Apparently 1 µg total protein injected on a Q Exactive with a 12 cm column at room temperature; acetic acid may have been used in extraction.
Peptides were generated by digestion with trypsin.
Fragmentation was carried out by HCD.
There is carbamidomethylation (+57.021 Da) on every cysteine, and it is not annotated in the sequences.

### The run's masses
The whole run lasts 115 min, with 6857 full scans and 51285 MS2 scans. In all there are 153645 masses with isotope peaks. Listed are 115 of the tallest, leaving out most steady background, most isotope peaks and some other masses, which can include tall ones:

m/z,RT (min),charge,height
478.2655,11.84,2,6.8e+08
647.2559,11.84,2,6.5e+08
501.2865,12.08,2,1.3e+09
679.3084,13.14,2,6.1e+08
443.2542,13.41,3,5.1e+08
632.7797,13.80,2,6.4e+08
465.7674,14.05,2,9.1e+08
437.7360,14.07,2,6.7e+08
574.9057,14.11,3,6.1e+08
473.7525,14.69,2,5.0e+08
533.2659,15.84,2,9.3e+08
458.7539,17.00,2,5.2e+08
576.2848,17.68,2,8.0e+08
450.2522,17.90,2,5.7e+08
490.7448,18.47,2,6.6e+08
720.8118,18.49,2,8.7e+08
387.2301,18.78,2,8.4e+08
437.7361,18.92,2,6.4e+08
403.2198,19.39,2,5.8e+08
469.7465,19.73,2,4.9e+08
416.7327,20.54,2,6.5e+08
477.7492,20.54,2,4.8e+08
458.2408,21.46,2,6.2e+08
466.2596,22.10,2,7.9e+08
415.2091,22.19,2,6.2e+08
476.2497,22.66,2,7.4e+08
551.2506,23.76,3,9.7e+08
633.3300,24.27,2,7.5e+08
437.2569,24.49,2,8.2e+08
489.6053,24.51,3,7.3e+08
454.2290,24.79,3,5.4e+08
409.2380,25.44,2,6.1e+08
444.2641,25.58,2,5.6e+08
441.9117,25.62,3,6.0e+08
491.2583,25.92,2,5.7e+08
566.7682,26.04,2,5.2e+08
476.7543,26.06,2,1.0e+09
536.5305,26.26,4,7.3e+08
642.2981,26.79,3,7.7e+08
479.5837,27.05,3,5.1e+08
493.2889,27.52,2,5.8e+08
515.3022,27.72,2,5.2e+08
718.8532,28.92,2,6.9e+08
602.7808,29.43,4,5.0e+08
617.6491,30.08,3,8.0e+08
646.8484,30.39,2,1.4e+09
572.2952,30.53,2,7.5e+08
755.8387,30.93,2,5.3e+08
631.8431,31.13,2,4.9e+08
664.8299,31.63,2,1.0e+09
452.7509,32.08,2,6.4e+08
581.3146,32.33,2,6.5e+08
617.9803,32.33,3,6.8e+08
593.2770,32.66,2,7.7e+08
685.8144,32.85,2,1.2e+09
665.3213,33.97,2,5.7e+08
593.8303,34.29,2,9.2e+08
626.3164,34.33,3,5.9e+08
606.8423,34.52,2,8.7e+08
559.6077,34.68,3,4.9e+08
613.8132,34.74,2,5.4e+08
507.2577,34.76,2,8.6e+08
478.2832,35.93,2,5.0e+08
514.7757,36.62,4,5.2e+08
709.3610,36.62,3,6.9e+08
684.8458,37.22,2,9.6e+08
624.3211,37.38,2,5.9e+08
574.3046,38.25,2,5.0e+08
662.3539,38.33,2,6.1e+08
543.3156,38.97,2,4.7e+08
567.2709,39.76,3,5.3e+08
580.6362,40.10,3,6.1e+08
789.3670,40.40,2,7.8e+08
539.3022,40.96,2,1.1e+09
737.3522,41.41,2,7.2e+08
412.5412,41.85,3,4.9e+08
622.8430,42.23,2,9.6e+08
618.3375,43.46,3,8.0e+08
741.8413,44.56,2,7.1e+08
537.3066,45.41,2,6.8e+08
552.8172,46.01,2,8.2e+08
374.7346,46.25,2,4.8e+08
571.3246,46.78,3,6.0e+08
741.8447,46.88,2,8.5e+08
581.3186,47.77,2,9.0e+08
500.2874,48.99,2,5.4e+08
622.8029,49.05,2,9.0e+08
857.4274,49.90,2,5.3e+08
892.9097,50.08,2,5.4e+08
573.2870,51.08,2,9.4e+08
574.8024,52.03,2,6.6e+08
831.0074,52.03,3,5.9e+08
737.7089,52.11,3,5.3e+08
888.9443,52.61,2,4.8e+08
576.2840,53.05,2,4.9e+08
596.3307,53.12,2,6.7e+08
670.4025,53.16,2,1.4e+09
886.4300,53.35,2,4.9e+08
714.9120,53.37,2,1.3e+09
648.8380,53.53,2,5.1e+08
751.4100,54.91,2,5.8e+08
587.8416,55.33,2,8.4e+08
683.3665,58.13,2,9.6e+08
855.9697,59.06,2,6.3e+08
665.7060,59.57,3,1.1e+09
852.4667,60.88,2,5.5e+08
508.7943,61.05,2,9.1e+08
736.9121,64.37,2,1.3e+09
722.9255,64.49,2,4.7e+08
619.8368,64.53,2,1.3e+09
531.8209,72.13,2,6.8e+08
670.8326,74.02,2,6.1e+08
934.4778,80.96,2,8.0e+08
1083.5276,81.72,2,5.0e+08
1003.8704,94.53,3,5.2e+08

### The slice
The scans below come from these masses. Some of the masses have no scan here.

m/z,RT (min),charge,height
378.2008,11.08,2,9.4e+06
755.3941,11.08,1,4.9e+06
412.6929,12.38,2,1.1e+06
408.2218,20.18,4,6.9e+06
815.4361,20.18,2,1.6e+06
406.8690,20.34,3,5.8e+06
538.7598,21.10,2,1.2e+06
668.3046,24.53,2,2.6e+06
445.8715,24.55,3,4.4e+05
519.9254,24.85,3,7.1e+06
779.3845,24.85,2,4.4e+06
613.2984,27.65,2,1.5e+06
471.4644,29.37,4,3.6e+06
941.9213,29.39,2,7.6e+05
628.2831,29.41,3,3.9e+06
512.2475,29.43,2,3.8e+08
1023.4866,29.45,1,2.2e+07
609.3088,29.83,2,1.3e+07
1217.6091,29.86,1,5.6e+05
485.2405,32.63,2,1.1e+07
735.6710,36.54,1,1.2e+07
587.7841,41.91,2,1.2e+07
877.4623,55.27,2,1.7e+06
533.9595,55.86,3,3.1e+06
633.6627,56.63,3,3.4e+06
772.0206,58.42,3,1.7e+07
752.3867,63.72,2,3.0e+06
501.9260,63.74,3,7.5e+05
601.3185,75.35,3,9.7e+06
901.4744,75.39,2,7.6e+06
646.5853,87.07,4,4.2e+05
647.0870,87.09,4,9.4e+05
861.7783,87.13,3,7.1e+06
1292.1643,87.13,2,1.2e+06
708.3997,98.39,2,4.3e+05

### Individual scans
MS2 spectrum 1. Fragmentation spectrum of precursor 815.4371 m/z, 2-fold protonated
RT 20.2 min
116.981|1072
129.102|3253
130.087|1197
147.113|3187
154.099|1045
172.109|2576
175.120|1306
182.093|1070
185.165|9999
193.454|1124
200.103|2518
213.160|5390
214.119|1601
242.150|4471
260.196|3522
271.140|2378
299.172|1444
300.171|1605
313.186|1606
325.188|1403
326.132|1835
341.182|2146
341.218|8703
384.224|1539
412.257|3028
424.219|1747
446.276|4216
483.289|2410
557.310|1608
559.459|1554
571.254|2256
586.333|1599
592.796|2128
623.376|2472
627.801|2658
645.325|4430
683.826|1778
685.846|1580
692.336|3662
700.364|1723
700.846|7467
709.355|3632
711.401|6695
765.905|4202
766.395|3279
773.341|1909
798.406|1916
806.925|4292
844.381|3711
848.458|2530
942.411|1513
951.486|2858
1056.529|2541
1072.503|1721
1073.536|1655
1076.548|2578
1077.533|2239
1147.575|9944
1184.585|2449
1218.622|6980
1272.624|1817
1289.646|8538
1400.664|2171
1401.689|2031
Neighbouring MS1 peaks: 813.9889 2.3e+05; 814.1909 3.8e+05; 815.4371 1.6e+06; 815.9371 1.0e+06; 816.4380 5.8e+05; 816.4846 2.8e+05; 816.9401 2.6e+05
Peaks accounted for: 147.113 -> y1 +K | 260.196 -> y2 +L | 446.276 -> y3 +W | 711.401 -> y5 +HQ | 848.458 -> y6 +H | 1076.548 -> y8 +NN | 1147.575 -> y9 +A | 1218.622 -> y10 +A | 1289.646 -> y11 +A | 645.325 -> y11++ | 709.355 -> y12++ +Q | 765.905 -> y13++ +L | 213.160 -> b2 +VL | 341.218 -> b3 +Q | 412.257 -> b4 +A | 483.289 -> b5 +A | 1056.529 -> b10 | 1184.585 -> b11 +Q | 592.796 -> b11++ | 685.846 -> b12++ +W | 129.102 -> y1-H2O | 130.087 -> y1-NH3 | 557.310 -> y4-NH3 | 1272.624 -> y11-NH3 | 1400.664 -> y12-NH3 | 700.846 -> y12-NH3++ | 185.165 -> a2 | 806.925 -> prec-NH3++ | 172.109 -> QA-CO internal | 200.103 -> QA internal | 214.119 -> AAA internal | 242.150 -> LQ internal | 271.140 -> QAA internal | 300.171 -> WL internal | 313.186 -> LQA internal | 384.224 -> LQAA internal
Interpretation: VLQAAANNHHQWLK - secure

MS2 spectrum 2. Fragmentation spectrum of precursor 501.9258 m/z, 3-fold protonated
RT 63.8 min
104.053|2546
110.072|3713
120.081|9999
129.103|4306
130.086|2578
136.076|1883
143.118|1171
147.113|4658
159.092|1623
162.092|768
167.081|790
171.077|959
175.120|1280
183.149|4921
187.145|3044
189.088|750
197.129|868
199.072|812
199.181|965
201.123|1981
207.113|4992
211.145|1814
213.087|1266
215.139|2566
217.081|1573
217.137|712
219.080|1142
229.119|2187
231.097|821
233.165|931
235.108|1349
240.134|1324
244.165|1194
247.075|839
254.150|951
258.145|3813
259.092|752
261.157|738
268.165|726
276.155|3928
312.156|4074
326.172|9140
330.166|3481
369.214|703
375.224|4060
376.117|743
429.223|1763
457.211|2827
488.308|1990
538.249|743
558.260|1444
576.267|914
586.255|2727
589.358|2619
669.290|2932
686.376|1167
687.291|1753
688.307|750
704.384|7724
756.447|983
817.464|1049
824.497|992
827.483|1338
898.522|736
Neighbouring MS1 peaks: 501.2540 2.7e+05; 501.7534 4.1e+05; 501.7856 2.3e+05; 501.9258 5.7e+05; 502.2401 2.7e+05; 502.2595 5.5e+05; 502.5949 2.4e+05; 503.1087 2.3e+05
Peaks accounted for: 147.113 -> y1 +K | 276.155 -> y2 +E | 375.224 -> y3 +V | 488.308 -> y4 +L | 589.358 -> y5 +T | 704.384 -> y6 +D | 817.464 -> y7 +I | 211.145 -> b2 +PI | 326.172 -> b3 +D | 457.211 -> b4 +M | 586.255 -> b5 +E | 129.103 -> y1-H2O | 130.086 -> y1-NH3 | 258.145 -> y2-H2O | 686.376 -> y6-H2O | 669.290 -> b6-H2O | 183.149 -> a2 | 558.260 -> a5 | 187.145 -> TI-CO internal | 189.088 -> DT-CO internal | 197.129 -> TI-H2O internal | 199.072 -> DT-H2O internal | 201.123 -> ID-CO internal | 213.087 -> ET-H2O internal | 215.139 -> TI internal | 217.081 -> DT internal | 219.080 -> DM-CO internal | 229.119 -> ID internal | 231.097 -> ET internal | 247.075 -> DM internal | 312.156 -> TID-H2O internal | 330.166 -> TID internal | 376.117 -> DME internal | 104.053 -> imm(M)
Interpretation: PIDMETIDTLVEK - secure

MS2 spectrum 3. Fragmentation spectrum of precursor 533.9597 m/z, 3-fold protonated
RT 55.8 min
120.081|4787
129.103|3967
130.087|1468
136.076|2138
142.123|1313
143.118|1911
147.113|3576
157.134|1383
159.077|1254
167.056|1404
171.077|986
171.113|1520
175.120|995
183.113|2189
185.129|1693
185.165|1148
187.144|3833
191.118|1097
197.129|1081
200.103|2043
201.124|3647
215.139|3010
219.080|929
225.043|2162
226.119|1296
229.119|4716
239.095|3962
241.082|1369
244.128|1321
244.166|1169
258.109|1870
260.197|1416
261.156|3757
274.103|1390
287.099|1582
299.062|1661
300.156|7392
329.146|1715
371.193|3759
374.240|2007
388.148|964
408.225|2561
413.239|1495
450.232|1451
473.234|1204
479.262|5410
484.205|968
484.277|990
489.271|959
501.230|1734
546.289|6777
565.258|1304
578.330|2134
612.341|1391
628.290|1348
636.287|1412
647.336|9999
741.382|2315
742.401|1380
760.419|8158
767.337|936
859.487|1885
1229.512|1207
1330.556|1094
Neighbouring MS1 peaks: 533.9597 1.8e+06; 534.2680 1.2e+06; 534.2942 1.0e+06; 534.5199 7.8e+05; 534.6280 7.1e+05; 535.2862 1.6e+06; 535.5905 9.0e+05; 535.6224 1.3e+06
Peaks accounted for: 147.113 -> y1 +K | 260.197 -> y2 +L | 374.240 -> y3 +N | 489.271 -> y4 +D | 546.289 -> y5 +G | 647.336 -> y6 +T | 760.419 -> y7 +L | 859.487 -> y8 +V | 229.119 -> b2 +ID | 300.156 -> b3 +A | 413.239 -> b4 +L | 484.277 -> b5 +A | 612.341 -> b6 +Q | 741.382 -> b7 +E | 129.103 -> y1-H2O | 130.087 -> y1-NH3 | 201.124 -> a2 | 274.103 -> TGD internal | 287.099 -> GDN internal | 329.146 -> AQE internal | 371.193 -> DALA internal | 388.148 -> TGDN internal
Interpretation: IDALAQEVLTGDNLK - secure

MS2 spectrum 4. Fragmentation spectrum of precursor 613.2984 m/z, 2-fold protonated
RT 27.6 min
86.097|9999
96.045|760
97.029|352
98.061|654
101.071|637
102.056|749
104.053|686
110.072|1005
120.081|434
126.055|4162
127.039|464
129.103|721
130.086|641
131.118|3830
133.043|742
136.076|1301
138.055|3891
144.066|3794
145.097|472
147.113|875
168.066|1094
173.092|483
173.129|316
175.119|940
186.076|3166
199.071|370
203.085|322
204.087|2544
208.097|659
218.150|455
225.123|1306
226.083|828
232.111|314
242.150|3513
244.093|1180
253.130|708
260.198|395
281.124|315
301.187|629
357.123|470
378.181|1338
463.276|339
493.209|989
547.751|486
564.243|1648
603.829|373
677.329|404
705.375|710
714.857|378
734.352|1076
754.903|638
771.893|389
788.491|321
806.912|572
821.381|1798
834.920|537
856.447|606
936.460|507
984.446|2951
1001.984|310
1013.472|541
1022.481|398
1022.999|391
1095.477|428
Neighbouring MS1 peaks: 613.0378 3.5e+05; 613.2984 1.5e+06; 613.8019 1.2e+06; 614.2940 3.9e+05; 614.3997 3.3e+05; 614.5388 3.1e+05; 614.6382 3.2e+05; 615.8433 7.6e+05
Peaks accounted for: 147.113 -> y1 +K | 218.150 -> y2 +A | 378.181 -> y3 +C | 493.209 -> y4 +D | 564.243 -> y5 +A | 677.329 -> y6 +I | 734.352 -> y7 +G | 821.381 -> y8 +S | 984.446 -> y9 +Y | 242.150 -> b2 +LQ | 129.103 -> y1-H2O | 130.086 -> y1-NH3 | 1095.477 -> y10-NH3 | 547.751 -> y10-H2O++ | 225.123 -> b2-NH3 | 86.097 -> imm(L/I) | 101.071 -> imm(Q) | 133.043 -> imm(C(cam)) | 136.076 -> imm(Y)
Interpretation: LQYSGIADCAK - secure

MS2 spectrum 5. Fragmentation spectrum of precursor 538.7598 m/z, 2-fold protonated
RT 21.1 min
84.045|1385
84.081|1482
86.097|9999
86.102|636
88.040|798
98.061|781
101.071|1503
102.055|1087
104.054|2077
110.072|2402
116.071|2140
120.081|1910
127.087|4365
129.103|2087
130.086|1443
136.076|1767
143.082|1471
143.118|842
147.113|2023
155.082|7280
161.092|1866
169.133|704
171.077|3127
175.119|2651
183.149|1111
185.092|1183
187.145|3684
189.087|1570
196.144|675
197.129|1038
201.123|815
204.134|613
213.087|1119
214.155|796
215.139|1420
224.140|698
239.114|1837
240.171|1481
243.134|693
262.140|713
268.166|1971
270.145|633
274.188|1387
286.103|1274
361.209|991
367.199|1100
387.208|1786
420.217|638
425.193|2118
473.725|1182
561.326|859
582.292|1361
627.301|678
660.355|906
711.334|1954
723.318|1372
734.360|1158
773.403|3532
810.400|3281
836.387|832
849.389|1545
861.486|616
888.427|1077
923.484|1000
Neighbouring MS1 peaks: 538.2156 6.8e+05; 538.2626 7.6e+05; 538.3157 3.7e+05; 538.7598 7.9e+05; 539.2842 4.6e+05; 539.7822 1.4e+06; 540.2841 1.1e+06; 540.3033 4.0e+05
Peaks accounted for: 147.113 -> y1 +K | 262.140 -> y2 +D | 361.209 -> y3 +V | 561.326 -> y5 +SL | 773.403 -> y7 +PD | 387.208 -> y7++ | 888.427 -> y8 +D | 189.087 -> b2 +ST | 129.103 -> y1-H2O | 130.086 -> y1-NH3 | 171.077 -> b2-H2O | 286.103 -> b3-H2O | 161.092 -> a2 | 627.301 -> PDSLVD internal | 84.081 -> imm(K-NH3) | 86.097 -> imm(L/I) | 88.040 -> imm(D)
Interpretation: STDPDSLVDK - secure

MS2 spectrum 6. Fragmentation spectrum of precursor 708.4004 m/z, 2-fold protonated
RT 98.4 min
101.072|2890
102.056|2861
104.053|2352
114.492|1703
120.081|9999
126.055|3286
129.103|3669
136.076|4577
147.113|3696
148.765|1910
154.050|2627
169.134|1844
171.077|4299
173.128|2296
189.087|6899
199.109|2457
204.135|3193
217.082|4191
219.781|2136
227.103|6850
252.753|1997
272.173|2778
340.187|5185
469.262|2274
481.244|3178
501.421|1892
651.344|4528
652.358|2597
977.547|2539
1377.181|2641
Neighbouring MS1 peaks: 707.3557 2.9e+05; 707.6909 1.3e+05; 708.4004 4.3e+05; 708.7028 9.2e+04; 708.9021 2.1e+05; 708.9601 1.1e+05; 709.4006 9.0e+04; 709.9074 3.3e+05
Peaks accounted for: 147.113 -> y1 +K | 204.135 -> y2 +G | 481.244 -> y4 +YN | 651.344 -> y6 +GI | 977.547 -> y10 | 227.103 -> b2 +PE | 340.187 -> b3 +L | 652.358 -> b7 | 129.103 -> y1-H2O | 199.109 -> a2 | 102.056 -> imm(E) | 136.076 -> imm(Y)
Interpretation: PELVGGVIGIYNGK - secure

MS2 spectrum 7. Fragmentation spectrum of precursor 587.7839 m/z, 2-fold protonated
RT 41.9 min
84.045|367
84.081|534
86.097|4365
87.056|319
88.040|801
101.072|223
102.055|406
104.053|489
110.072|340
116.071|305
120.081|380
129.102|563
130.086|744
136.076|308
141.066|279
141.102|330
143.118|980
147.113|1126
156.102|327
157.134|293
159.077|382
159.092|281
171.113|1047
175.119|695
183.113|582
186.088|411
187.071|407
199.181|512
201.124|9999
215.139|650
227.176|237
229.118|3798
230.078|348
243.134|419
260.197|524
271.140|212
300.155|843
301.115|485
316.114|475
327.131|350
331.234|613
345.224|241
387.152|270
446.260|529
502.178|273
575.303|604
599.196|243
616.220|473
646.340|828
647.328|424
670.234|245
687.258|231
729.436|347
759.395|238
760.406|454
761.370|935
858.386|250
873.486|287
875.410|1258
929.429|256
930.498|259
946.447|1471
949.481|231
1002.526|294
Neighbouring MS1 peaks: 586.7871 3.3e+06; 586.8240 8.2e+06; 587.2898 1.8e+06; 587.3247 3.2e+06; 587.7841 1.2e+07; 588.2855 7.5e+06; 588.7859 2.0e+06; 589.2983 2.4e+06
Peaks accounted for: 147.113 -> y1 +K | 260.197 -> y2 +I | 331.234 -> y3 +A | 446.260 -> y4 +D | 575.303 -> y5 +E | 646.340 -> y6 +A | 761.370 -> y7 +D | 875.410 -> y8 +N | 946.447 -> y9 +A | 229.118 -> b2 +DL | 300.155 -> b3 +A | 129.102 -> y1-H2O | 130.086 -> y1-NH3 | 858.386 -> y8-NH3 | 929.429 -> y9-NH3 | 88.040 -> a1 | 201.124 -> a2 | 159.077 -> DA-CO internal | 186.088 -> AN internal | 187.071 -> DA internal | 230.078 -> ND internal | 301.115 -> AND internal | 316.114 -> DAE internal | 387.152 -> AEDA internal | 84.045 -> imm(E-H2O) | 84.081 -> imm(K-NH3) | 86.097 -> imm(L/I) | 87.056 -> imm(N) | 102.055 -> imm(E)
Interpretation: DLANDAEDAIK - secure

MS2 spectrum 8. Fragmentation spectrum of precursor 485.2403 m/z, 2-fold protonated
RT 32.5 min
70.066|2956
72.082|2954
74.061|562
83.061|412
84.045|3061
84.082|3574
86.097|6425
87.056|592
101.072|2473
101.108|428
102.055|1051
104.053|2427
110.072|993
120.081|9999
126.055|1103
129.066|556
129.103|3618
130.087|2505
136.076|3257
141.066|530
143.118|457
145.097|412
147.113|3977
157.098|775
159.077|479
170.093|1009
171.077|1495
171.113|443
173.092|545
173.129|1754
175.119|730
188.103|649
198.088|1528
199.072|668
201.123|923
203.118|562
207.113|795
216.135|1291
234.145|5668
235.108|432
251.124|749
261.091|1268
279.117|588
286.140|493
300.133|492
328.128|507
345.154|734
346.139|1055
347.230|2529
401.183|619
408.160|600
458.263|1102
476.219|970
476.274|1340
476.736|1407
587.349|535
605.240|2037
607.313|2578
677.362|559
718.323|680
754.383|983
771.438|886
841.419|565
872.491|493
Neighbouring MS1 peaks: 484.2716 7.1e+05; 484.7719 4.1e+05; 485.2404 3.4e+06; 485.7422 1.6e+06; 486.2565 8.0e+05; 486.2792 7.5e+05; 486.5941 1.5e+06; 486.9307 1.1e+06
Peaks accounted for: 147.113 -> y1 +K | 234.145 -> y2 +S | 347.230 -> y3 +L | 476.274 -> y4 +E | 607.313 -> y5 +M | 754.383 -> y6 +F | 841.419 -> y7 +S | 129.103 -> y1-H2O | 130.087 -> y1-NH3 | 216.135 -> y2-H2O | 458.263 -> y4-H2O | 198.088 -> b2-H2O | 199.072 -> b2-NH3 | 345.154 -> b3-H2O | 346.139 -> b3-NH3 | 605.240 -> b5-H2O | 718.323 -> b6-H2O | 101.072 -> a1 | 188.103 -> a2 | 173.129 -> LS-CO internal | 201.123 -> LS internal | 207.113 -> SF-CO internal | 235.108 -> SF internal | 251.124 -> FM-CO internal | 261.091 -> ME internal | 279.117 -> FM internal | 408.160 -> FME internal | 84.045 -> imm(E-H2O) | 84.082 -> imm(K-NH3) | 86.097 -> imm(L/I) | 101.108 -> imm(K) | 102.055 -> imm(E) | 104.053 -> imm(M) | 120.081 -> imm(F)
Interpretation: QSFMELSK - secure

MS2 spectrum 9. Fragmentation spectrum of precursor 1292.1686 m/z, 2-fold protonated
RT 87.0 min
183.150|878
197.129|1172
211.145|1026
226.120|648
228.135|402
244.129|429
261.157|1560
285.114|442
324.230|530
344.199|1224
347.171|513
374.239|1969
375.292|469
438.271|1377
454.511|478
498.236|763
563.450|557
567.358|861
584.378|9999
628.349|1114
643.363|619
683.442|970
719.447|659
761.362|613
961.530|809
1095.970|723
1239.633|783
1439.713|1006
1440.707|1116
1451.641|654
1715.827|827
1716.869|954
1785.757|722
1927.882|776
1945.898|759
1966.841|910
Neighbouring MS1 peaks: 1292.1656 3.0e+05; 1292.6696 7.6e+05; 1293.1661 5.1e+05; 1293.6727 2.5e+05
Peaks accounted for: 261.157 -> y2 +NK | 374.239 -> y3 +L | 584.378 -> y5 +PI | 683.442 -> y6 +V | 961.530 -> y8 +DY | 1239.633 -> y10 +YD | 1439.713 -> y12 +AE | 438.271 -> b5 | 244.129 -> y2-NH3 | 567.358 -> y5-NH3 | 183.150 -> PI-CO internal | 197.129 -> PV internal | 211.145 -> PI internal | 226.120 -> GAP internal | 228.135 -> NL internal | 324.230 -> PIL internal | 344.199 -> PVF internal | 347.171 -> FQA internal | 628.349 -> PVFGNL internal | 1440.707 -> y12 isotope
Interpretation: LGAPVFGNLFQAEYDDYVPILNK - probable

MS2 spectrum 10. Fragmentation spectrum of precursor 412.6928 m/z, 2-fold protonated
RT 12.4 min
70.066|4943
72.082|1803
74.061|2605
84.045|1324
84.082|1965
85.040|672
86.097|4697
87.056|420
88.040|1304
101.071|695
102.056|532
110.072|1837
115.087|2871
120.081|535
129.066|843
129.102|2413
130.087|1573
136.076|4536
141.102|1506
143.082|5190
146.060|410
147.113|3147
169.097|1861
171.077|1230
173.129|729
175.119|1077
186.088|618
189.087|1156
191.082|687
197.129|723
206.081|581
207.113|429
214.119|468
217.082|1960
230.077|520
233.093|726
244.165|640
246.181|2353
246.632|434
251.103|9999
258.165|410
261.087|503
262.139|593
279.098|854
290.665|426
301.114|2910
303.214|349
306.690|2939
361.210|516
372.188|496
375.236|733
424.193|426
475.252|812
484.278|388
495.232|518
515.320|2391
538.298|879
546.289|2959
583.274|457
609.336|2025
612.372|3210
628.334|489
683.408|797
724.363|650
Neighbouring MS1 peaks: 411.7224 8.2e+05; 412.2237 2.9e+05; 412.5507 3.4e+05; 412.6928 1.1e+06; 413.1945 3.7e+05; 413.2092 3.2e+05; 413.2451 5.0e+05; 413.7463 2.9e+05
Peaks accounted for: 147.113 -> y1 +K | 246.181 -> y2 +V | 361.210 -> y3 +D | 475.252 -> y4 +N | 546.289 -> y5 +A | 279.098 -> b2 +DY | 129.102 -> y1-H2O | 130.087 -> y1-NH3 | 261.087 -> b2-H2O | 88.040 -> a1 | 251.103 -> a2 | 301.114 -> AND internal | 72.082 -> imm(V) | 84.082 -> imm(K-NH3) | 87.056 -> imm(N) | 136.076 -> imm(Y)
Interpretation: DYANDVK - secure

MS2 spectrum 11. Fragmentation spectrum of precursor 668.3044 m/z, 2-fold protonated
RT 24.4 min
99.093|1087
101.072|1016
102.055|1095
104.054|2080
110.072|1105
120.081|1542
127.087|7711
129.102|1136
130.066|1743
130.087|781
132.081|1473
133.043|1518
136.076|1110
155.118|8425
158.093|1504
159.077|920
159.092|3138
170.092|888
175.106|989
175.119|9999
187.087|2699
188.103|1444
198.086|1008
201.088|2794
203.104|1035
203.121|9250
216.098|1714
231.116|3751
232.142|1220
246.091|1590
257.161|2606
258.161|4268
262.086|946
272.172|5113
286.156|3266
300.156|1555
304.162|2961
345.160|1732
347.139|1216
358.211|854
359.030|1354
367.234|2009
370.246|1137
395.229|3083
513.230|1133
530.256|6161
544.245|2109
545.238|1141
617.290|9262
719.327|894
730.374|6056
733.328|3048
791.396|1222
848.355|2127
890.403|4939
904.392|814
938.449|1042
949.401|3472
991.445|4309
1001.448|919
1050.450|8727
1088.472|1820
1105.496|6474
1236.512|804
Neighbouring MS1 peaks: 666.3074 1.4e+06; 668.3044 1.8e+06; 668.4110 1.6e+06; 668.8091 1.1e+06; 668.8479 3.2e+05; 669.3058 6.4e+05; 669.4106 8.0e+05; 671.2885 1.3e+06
Peaks accounted for: 175.119 -> y1 +R | 304.162 -> y2 +E | 530.256 -> y4 +PE | 617.290 -> y5 +S | 730.374 -> y6 +L | 890.403 -> y7 +C | 991.445 -> y8 +T | 1105.496 -> y9 +N | 231.116 -> b2 +VM | 345.160 -> b3 +N | 719.327 -> b6 +TCL | 158.093 -> y1-NH3 | 513.230 -> y4-NH3 | 1088.472 -> y9-NH3 | 544.245 -> y9-H2O++ | 203.121 -> a2 | 188.103 -> NT-CO internal | 198.086 -> NT-H2O internal | 216.098 -> NT internal | 246.091 -> MN internal | 262.086 -> TC internal | 347.139 -> MNT internal | 102.055 -> imm(E) | 104.054 -> imm(M) | 133.043 -> imm(C(cam))
Interpretation: VMNTCLSPEER - secure

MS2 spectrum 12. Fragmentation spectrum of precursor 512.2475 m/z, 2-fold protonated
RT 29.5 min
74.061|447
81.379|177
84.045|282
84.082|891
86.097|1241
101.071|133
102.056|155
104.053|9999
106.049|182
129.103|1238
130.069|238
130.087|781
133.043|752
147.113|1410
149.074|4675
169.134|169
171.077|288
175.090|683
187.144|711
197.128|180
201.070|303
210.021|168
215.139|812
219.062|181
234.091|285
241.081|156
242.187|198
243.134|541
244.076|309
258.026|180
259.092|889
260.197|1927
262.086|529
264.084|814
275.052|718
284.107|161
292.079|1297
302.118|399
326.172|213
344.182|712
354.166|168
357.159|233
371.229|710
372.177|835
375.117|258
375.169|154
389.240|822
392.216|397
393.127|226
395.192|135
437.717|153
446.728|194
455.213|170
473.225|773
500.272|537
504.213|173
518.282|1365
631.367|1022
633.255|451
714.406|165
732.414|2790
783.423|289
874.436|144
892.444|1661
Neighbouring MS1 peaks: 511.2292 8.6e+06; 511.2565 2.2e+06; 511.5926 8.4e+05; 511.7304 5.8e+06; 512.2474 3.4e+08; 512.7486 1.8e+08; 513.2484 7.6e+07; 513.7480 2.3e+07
Peaks accounted for: 147.113 -> y1 +K | 260.197 -> y2 +L | 389.240 -> y3 +E | 518.282 -> y4 +E | 631.367 -> y5 +I | 732.414 -> y6 +T | 892.444 -> y7 +C | 446.728 -> y7++ | 292.079 -> b2 +MC | 393.127 -> b3 +T | 129.103 -> y1-H2O | 130.087 -> y1-NH3 | 242.187 -> y2-H2O | 371.229 -> y3-H2O | 500.272 -> y4-H2O | 714.406 -> y6-H2O | 874.436 -> y7-H2O | 437.717 -> y7-H2O++ | 375.117 -> b3-H2O | 264.084 -> a2 | 187.144 -> TI-CO internal | 197.128 -> TI-H2O internal | 215.139 -> TI internal | 234.091 -> CT-CO internal | 241.081 -> EE-H2O internal | 243.134 -> IE internal | 244.076 -> CT-H2O internal | 259.092 -> EE internal | 262.086 -> CT internal | 326.172 -> TIE-H2O internal | 344.182 -> TIE internal | 354.166 -> IEE-H2O internal | 357.159 -> CTI-H2O internal | 372.177 -> IEE internal | 375.169 -> CTI internal | 473.225 -> TIEE internal | 504.213 -> CTIE internal | 74.061 -> imm(T) | 84.045 -> imm(E-H2O) | 84.082 -> imm(K-NH3) | 86.097 -> imm(L/I) | 102.056 -> imm(E) | 104.053 -> imm(M) | 133.043 -> imm(C(cam))
Interpretation: MCTIEELK - secure

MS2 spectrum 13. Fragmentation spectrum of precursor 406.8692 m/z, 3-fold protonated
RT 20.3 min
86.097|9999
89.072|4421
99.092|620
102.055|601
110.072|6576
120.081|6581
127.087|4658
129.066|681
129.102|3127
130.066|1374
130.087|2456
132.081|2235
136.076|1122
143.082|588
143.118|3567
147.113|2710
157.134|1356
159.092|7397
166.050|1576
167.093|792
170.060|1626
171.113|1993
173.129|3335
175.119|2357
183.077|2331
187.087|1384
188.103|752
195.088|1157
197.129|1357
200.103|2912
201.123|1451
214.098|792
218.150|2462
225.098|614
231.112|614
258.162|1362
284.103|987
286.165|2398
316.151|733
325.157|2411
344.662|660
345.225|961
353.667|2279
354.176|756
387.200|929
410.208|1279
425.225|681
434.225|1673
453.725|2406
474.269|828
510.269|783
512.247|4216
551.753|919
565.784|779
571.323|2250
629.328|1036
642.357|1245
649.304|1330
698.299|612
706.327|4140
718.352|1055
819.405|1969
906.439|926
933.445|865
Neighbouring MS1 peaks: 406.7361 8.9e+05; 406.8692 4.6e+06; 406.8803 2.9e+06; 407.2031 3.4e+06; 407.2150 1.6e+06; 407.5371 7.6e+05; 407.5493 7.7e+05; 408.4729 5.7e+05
Peaks accounted for: 147.113 -> y1 +K | 218.150 -> y2 +A | 434.225 -> y4 +SE | 718.352 -> y6 +FH | 819.405 -> y7 +T | 410.208 -> y7++ | 933.445 -> y8 +N | 129.102 -> y1-H2O | 130.087 -> y1-NH3 | 201.123 -> y2-NH3 | 551.753 -> y9-NH3++ | 258.162 -> a2 | 102.055 -> imm(E) | 110.072 -> imm(H) | 120.081 -> imm(F) | 159.092 -> imm(W)
Interpretation: VWNTFHSEAK - secure
Probably mixed in: AQLSLGHSYSR/3 at m/z 406.88, with 175.119 -> y1 | 200.103 -> b2 | 512.247 -> y4 | 649.304 -> y5 | 706.327 -> y6 | 906.439 -> y8

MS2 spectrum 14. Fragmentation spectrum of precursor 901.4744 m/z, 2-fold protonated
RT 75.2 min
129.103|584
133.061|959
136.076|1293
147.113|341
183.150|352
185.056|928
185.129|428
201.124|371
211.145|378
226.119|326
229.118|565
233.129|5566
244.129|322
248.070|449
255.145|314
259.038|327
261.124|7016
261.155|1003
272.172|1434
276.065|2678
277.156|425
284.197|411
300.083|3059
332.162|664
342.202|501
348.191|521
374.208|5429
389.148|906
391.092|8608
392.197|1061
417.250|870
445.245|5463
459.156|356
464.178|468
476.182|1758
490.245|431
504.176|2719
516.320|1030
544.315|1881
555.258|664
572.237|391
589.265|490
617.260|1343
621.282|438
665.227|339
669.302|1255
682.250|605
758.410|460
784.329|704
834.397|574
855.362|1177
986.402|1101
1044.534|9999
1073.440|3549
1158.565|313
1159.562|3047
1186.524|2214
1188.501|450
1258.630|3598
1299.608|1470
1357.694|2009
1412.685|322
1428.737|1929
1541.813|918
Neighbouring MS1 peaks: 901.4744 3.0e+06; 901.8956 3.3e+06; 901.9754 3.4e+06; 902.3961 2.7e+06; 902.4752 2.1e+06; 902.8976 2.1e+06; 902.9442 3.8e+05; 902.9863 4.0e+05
Peaks accounted for: 272.172 -> y2 +PR | 490.245 -> y4 +SM | 621.282 -> y5 +M | 834.397 -> y7 +NV | 1044.534 -> y9 +PL | 1159.562 -> y10 +D | 1258.630 -> y11 +V | 1357.694 -> y12 +V | 1428.737 -> y13 +A | 1541.813 -> y14 +L | 261.124 -> b2 +PY | 374.208 -> b3 +L | 445.245 -> b4 +A | 544.315 -> b5 +V | 758.410 -> b7 +VD | 255.145 -> y2-NH3 | 233.129 -> a2 | 417.250 -> a4 | 516.320 -> a5 | 183.150 -> PL-CO internal | 185.129 -> LA internal | 211.145 -> PL internal | 277.156 -> YL internal | 284.197 -> LAV internal | 348.191 -> YLA internal | 136.076 -> imm(Y)
Interpretation: PYLAVVDPLNVMSMPR - secure

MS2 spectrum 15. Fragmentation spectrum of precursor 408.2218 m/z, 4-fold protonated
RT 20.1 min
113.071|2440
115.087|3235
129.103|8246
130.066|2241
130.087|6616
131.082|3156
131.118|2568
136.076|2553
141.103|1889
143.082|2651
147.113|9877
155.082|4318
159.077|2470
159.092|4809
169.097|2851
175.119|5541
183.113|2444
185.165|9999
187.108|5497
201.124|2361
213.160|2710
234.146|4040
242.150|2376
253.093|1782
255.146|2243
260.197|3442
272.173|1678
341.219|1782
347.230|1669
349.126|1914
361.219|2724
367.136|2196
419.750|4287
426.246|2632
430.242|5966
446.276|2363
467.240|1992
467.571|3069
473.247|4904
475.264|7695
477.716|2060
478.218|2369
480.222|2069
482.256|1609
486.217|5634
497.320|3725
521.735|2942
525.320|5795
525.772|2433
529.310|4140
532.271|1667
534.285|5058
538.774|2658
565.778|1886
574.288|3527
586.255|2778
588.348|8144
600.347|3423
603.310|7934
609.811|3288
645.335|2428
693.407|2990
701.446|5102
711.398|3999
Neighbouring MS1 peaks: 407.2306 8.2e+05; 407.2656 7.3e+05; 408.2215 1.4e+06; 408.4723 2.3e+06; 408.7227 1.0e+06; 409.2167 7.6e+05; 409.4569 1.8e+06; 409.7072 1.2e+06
The same neutral mass as scan 1, at another charge and at about the same time. Shared peaks include scan 1's b2, b3, y1, y2, y3, y5 and y11++.
Peaks accounted for: 147.113 -> y1 +K | 260.197 -> y2 +L | 446.276 -> y3 +W | 711.398 -> y5 +HQ | 538.774 -> y8++ +NNH | 574.288 -> y9++ +A | 609.811 -> y10++ +A | 645.335 -> y11++ +A | 213.160 -> b2 +VL | 341.219 -> b3 +Q | 129.103 -> y1-H2O | 130.087 -> y1-NH3 | 565.778 -> y9-NH3++ | 185.165 -> a2 | 159.092 -> imm(W)
Interpretation: VLQAAANNHHQWLK - secure

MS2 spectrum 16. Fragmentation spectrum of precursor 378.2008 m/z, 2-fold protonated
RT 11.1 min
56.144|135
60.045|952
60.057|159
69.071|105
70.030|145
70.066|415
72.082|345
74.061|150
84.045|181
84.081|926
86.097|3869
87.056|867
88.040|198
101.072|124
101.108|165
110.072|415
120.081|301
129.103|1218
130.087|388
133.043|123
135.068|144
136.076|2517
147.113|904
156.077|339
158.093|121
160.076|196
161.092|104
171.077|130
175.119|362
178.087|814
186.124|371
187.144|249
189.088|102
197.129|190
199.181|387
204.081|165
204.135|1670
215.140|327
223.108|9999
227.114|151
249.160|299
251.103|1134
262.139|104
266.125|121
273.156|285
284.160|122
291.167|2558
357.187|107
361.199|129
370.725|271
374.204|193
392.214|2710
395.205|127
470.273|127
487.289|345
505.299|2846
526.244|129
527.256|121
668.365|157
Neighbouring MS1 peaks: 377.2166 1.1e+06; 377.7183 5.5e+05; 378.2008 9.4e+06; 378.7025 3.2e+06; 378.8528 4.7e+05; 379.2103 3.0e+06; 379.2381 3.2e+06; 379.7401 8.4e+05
Peaks accounted for: 147.113 -> y1 +K | 204.135 -> y2 +G | 291.167 -> y3 +S | 392.214 -> y4 +T | 505.299 -> y5 +I | 668.365 -> y6 +Y | 251.103 -> b2 +SY | 129.103 -> y1-H2O | 130.087 -> y1-NH3 | 186.124 -> y2-H2O | 273.156 -> y3-H2O | 374.204 -> y4-H2O | 487.289 -> y5-H2O | 60.045 -> a1 | 223.108 -> a2 | 161.092 -> TS-CO internal | 171.077 -> TS-H2O internal | 187.144 -> IT-CO internal | 189.088 -> TS internal | 197.129 -> IT-H2O internal | 215.140 -> IT internal | 74.061 -> imm(T) | 84.081 -> imm(K-NH3) | 86.097 -> imm(L/I) | 101.108 -> imm(K) | 136.076 -> imm(Y)
Interpretation: SYITSGK - secure

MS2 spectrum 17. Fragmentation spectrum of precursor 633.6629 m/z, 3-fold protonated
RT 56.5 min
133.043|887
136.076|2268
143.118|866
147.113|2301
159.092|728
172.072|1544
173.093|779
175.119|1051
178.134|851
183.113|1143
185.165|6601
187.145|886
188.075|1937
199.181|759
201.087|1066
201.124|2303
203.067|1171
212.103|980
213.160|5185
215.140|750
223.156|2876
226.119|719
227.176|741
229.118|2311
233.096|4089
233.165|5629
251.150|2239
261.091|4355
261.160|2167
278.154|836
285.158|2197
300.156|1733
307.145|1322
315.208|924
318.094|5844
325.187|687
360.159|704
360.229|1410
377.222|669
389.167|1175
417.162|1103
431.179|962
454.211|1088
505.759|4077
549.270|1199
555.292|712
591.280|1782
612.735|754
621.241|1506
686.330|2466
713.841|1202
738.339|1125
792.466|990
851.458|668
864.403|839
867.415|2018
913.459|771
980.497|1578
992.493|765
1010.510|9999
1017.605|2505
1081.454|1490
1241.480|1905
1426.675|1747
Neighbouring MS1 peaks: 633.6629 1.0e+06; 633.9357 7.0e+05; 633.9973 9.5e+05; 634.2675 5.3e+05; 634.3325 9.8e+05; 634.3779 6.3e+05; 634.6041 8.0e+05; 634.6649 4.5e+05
Peaks accounted for: 147.113 -> y1 +K | 549.270 -> y4 +ECL | 686.330 -> y5 +H | 913.459 -> y7 +NI | 1010.510 -> y8 +P | 505.759 -> y8++ | 555.292 -> y9++ +V | 1426.675 -> y12 +SDD | 713.841 -> y12++ | 213.160 -> b2 +VL | 360.229 -> b3 +F | 992.493 -> y8-H2O | 185.165 -> a2 | 318.094 -> SDD internal | 325.187 -> PNI internal | 417.162 -> SDDV internal | 431.179 -> ISDD internal | 133.043 -> imm(C(cam))
Interpretation: VLFISDDVPNIHECLK - secure

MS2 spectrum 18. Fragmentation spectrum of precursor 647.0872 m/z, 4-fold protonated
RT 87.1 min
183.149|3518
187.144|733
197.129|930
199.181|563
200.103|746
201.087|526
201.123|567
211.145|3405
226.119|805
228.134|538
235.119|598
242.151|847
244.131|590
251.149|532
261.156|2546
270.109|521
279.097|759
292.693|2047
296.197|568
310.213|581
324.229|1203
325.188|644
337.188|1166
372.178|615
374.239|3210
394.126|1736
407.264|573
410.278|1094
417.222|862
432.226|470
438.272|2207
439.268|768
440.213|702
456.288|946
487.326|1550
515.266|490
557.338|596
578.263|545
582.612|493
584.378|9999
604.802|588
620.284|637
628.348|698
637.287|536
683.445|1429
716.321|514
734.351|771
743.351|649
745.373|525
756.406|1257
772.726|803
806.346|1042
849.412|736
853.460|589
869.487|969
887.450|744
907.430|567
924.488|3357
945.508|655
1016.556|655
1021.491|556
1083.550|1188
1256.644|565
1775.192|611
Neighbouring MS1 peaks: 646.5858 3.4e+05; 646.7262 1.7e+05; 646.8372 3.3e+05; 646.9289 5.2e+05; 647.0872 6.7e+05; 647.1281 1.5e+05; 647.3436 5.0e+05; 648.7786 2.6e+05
Peaks accounted for: 261.156 -> y2 +NK | 374.239 -> y3 +L | 487.326 -> y4 +I | 584.378 -> y5 +P | 292.693 -> y5++ | 683.445 -> y6 +V | 242.151 -> b3 +LGA | 438.272 -> b5 +PV | 756.406 -> b8 +FGN | 869.487 -> b9 +L | 1016.556 -> b10 +F | 244.131 -> y2-NH3 | 849.412 -> y14-NH3++ | 410.278 -> a5 | 226.119 -> GAP internal | 310.213 -> VPI internal | 324.229 -> PIL internal | 325.188 -> GAPV internal | 394.126 -> YDD internal | 432.226 -> FGNL internal | 515.266 -> PVFGN internal | 628.348 -> PVFGNL internal
Interpretation: LGAPVFGNLFQAEYDDYVPILNK selected as M+2 - probable

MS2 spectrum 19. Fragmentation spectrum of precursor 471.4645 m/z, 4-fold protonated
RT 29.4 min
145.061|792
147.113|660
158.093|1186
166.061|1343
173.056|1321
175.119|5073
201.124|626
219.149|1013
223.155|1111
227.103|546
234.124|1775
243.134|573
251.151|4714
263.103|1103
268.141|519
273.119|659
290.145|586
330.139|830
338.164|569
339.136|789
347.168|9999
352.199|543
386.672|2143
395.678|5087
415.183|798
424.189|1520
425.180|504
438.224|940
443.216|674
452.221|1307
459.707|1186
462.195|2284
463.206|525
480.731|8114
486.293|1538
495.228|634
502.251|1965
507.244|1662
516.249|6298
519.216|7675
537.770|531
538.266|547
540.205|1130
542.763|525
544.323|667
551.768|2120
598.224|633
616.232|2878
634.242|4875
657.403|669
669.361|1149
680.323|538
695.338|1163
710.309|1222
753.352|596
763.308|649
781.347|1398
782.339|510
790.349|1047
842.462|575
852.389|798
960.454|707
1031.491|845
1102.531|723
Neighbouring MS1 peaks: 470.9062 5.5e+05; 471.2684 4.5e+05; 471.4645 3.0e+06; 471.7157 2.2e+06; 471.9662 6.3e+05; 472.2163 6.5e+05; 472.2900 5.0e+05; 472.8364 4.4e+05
Peaks accounted for: 175.119 -> y1 +R | 290.145 -> y2 +D | 347.168 -> y3 +G | 462.195 -> y4 +D | 519.216 -> y5 +G | 634.242 -> y6 +D | 251.151 -> b2 +LH | 352.199 -> b3 +T | 538.266 -> b5 +GE | 338.164 -> b6++ +H | 790.349 -> b7 +D | 395.678 -> b7++ | 452.221 -> b8++ +L | 960.454 -> b9 +G | 480.731 -> b9++ | 1031.491 -> b10 +A | 516.249 -> b10++ | 1102.531 -> b11 +A | 551.768 -> b11++ | 158.093 -> y1-NH3 | 273.119 -> y2-NH3 | 330.139 -> y3-NH3 | 616.232 -> y6-H2O | 763.308 -> y7-H2O | 386.672 -> b7-H2O++ | 443.216 -> b8-H2O++ | 507.244 -> b10-H2O++ | 542.763 -> b11-H2O++ | 223.155 -> a2 | 145.061 -> DG-CO internal | 173.056 -> DG internal | 263.103 -> FD internal | 425.180 -> HTGE internal
Interpretation: LHTGEHDLGAAFDGDGDR - secure

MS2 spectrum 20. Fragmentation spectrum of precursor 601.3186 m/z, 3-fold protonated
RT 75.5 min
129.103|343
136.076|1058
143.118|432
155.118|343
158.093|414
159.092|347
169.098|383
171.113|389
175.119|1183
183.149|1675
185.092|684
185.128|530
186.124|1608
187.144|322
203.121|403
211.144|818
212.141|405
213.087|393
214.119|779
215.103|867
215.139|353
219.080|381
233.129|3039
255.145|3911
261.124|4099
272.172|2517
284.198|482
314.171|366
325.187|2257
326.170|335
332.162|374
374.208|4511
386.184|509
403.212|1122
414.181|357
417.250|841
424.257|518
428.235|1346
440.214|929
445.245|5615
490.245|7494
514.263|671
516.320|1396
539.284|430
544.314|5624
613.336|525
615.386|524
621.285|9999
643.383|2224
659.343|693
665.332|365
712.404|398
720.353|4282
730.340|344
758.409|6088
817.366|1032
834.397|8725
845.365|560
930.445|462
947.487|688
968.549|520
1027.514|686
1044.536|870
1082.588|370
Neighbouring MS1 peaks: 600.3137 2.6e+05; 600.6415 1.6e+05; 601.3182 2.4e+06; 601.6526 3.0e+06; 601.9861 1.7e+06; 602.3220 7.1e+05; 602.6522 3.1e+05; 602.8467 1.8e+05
Same neutral mass as scan 14, in a different charge state and at about the same time. The peaks in common include that scan's b4, b5, b7, y2, y4, y5, y7 and y9.
Peaks accounted for: 175.119 -> y1 +R | 272.172 -> y2 +P | 403.212 -> y3 +M | 490.245 -> y4 +S | 621.285 -> y5 +M | 720.353 -> y6 +V | 834.397 -> y7 +N | 947.487 -> y8 +L | 1044.536 -> y9 +P | 261.124 -> b2 +PY | 374.208 -> b3 +L | 445.245 -> b4 +A | 544.314 -> b5 +V | 643.383 -> b6 +V | 758.409 -> b7 +D | 968.549 -> b9 +PL | 1082.588 -> b10 +N | 158.093 -> y1-NH3 | 255.145 -> y2-NH3 | 386.184 -> y3-NH3 | 817.366 -> y7-NH3 | 1027.514 -> y9-NH3 | 233.129 -> a2 | 417.250 -> a4 | 516.320 -> a5 | 615.386 -> a6 | 143.118 -> AV-CO internal | 171.113 -> AV internal | 183.149 -> PL-CO internal | 185.092 -> DP-CO internal | 185.128 -> LA internal | 186.124 -> NV-CO internal | 211.144 -> PL internal | 213.087 -> DP internal | 214.119 -> NV internal | 215.103 -> VD internal | 219.080 -> MS internal | 284.198 -> LAV internal | 314.171 -> VVD internal | 325.187 -> PLN internal | 326.170 -> DPL internal | 424.257 -> PLNV internal | 440.214 -> DPLN internal | 136.076 -> imm(Y)
Interpretation: PYLAVVDPLNVMSMPR - secure

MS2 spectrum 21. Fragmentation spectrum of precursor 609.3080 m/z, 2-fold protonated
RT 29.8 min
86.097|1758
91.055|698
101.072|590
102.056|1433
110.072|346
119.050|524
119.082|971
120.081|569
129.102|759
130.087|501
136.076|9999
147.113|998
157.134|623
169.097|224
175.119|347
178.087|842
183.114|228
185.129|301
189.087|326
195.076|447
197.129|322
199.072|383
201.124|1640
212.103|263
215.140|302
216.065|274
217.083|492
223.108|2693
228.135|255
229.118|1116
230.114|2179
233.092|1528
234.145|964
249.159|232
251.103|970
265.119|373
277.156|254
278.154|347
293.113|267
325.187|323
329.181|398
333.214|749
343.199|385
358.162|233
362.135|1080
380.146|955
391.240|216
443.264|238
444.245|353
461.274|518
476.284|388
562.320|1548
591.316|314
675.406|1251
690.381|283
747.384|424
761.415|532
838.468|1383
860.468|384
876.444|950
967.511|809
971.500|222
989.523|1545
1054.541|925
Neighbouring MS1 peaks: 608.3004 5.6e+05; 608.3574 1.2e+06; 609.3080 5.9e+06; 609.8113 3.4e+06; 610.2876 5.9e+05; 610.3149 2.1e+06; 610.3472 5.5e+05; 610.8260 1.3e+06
Peaks accounted for: 147.113 -> y1 +K | 234.145 -> y2 +S | 333.214 -> y3 +V | 461.274 -> y4 +Q | 562.320 -> y5 +T | 675.406 -> y6 +L | 838.468 -> y7 +Y | 967.511 -> y8 +E | 1054.541 -> y9 +S | 251.103 -> b2 +YS | 380.146 -> b3 +E | 129.102 -> y1-H2O | 130.087 -> y1-NH3 | 443.264 -> y4-H2O | 444.245 -> y4-NH3 | 233.092 -> b2-H2O | 362.135 -> b3-H2O | 223.108 -> a2 | 189.087 -> SE-CO internal | 197.129 -> LT-H2O internal | 199.072 -> SE-H2O internal | 212.103 -> TQ-H2O internal | 215.140 -> LT internal | 217.083 -> SE internal | 228.135 -> QV internal | 230.114 -> TQ internal | 249.159 -> YL-CO internal | 265.119 -> EY-CO internal | 277.156 -> YL internal | 293.113 -> EY internal | 325.187 -> LTQ-H2O internal | 329.181 -> TQV internal | 343.199 -> LTQ internal | 86.097 -> imm(L/I) | 101.072 -> imm(Q) | 102.056 -> imm(E) | 136.076 -> imm(Y)
Interpretation: YSEYLTQVSK - secure

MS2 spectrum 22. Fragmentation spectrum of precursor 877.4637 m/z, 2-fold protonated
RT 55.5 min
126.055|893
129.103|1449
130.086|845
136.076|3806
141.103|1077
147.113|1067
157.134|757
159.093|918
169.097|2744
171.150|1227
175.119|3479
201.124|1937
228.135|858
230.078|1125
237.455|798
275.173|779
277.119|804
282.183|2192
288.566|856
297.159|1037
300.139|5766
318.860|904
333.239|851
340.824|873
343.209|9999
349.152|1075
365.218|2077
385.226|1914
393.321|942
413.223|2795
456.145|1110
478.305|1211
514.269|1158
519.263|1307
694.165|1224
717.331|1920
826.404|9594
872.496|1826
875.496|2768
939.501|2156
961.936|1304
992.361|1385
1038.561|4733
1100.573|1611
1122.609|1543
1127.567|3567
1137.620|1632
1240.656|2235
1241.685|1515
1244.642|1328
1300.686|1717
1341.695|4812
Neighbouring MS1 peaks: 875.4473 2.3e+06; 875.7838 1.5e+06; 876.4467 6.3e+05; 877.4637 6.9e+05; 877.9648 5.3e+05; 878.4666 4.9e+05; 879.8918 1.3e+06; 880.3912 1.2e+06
Peaks accounted for: 175.119 -> y1 +R | 343.209 -> y3 +PA | 826.404 -> y8 | 939.501 -> y9 +L | 1127.567 -> y11 +ST | 1240.656 -> y12 +L | 1341.695 -> y13 +T | 300.139 -> b3 +MPA | 413.223 -> b4 +I | 514.269 -> b5 +T | 385.226 -> a4 | 141.103 -> PA-CO internal | 169.097 -> PA internal | 201.124 -> LS internal | 282.183 -> PAI internal
Interpretation: MPAITLSTLPSPSDPAR - secure

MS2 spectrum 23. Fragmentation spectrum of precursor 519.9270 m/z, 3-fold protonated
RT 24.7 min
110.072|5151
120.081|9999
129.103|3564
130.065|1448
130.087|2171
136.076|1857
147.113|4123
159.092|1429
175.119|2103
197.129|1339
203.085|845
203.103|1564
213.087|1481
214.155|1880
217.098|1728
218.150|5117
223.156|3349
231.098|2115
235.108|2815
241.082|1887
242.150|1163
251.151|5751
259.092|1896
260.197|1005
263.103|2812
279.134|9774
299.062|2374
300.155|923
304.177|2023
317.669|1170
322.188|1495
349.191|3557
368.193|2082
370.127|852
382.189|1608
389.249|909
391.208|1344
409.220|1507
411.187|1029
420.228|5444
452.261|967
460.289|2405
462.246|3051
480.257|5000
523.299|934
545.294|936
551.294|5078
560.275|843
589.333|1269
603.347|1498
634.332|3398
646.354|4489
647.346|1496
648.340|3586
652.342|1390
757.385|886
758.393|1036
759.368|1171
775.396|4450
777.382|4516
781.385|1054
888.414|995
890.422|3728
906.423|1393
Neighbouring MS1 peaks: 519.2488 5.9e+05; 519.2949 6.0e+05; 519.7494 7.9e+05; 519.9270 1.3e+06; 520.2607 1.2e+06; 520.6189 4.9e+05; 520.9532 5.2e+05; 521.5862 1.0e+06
Peaks accounted for: 147.113 -> y1 +K | 218.150 -> y2 +A | 349.191 -> y3 +M | 420.228 -> y4 +A | 648.340 -> y6 +EV | 777.382 -> y7 +E | 906.423 -> y8 +E | 251.151 -> b2 +HL | 322.188 -> b3 +A | 409.220 -> b4 +S | 480.257 -> b5 +A | 551.294 -> b6 +A | 652.342 -> b7 +T | 781.385 -> b8 +E | 129.103 -> y1-H2O | 130.087 -> y1-NH3 | 759.368 -> y7-H2O | 888.414 -> y8-H2O | 304.177 -> b3-H2O | 391.208 -> b4-H2O | 462.246 -> b5-H2O | 634.332 -> b7-H2O | 317.669 -> b7-H2O++ | 382.189 -> b8-H2O++ | 223.156 -> a2 | 452.261 -> a5 | 523.299 -> a6 | 203.085 -> AM internal | 203.103 -> TE-CO internal | 213.087 -> TE-H2O internal | 231.098 -> TE internal | 241.082 -> EE-H2O internal | 259.092 -> EE internal | 300.155 -> EVA internal | 110.072 -> imm(H)
Interpretation: HLASAATEEEVAMAK - secure

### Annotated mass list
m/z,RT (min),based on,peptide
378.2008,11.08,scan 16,SYITSGK
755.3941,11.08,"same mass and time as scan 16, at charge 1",SYITSGK
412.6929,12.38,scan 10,DYANDVK
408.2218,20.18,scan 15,VLQAAANNHHQWLK
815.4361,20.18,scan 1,VLQAAANNHHQWLK
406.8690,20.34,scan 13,VWNTFHSEAK
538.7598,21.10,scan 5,STDPDSLVDK
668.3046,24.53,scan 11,VMNTCLSPEER
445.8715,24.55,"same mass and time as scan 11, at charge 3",VMNTCLSPEER
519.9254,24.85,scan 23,HLASAATEEEVAMAK
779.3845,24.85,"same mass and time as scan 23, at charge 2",HLASAATEEEVAMAK
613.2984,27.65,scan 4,LQYSGIADCAK
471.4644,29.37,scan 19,LHTGEHDLGAAFDGDGDR
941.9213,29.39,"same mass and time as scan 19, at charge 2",LHTGEHDLGAAFDGDGDR
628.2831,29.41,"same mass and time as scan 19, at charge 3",LHTGEHDLGAAFDGDGDR
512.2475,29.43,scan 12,MCTIEELK
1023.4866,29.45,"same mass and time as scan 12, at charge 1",MCTIEELK
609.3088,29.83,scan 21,YSEYLTQVSK
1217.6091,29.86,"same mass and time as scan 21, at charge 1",YSEYLTQVSK
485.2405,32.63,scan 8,QSFMELSK
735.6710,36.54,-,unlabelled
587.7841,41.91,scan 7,DLANDAEDAIK
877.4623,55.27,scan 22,MPAITLSTLPSPSDPAR
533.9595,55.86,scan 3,IDALAQEVLTGDNLK
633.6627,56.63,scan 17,VLFISDDVPNIHECLK
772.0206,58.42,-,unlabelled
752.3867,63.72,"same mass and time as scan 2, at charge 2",PIDMETIDTLVEK
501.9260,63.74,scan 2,PIDMETIDTLVEK
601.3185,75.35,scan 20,PYLAVVDPLNVMSMPR
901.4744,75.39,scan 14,PYLAVVDPLNVMSMPR
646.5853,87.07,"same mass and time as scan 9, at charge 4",LGAPVFGNLFQAEYDDYVPILNK
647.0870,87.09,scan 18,LGAPVFGNLFQAEYDDYVPILNK selected as M+2
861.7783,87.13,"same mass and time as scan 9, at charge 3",LGAPVFGNLFQAEYDDYVPILNK
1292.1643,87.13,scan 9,LGAPVFGNLFQAEYDDYVPILNK
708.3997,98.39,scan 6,PELVGGVIGIYNGK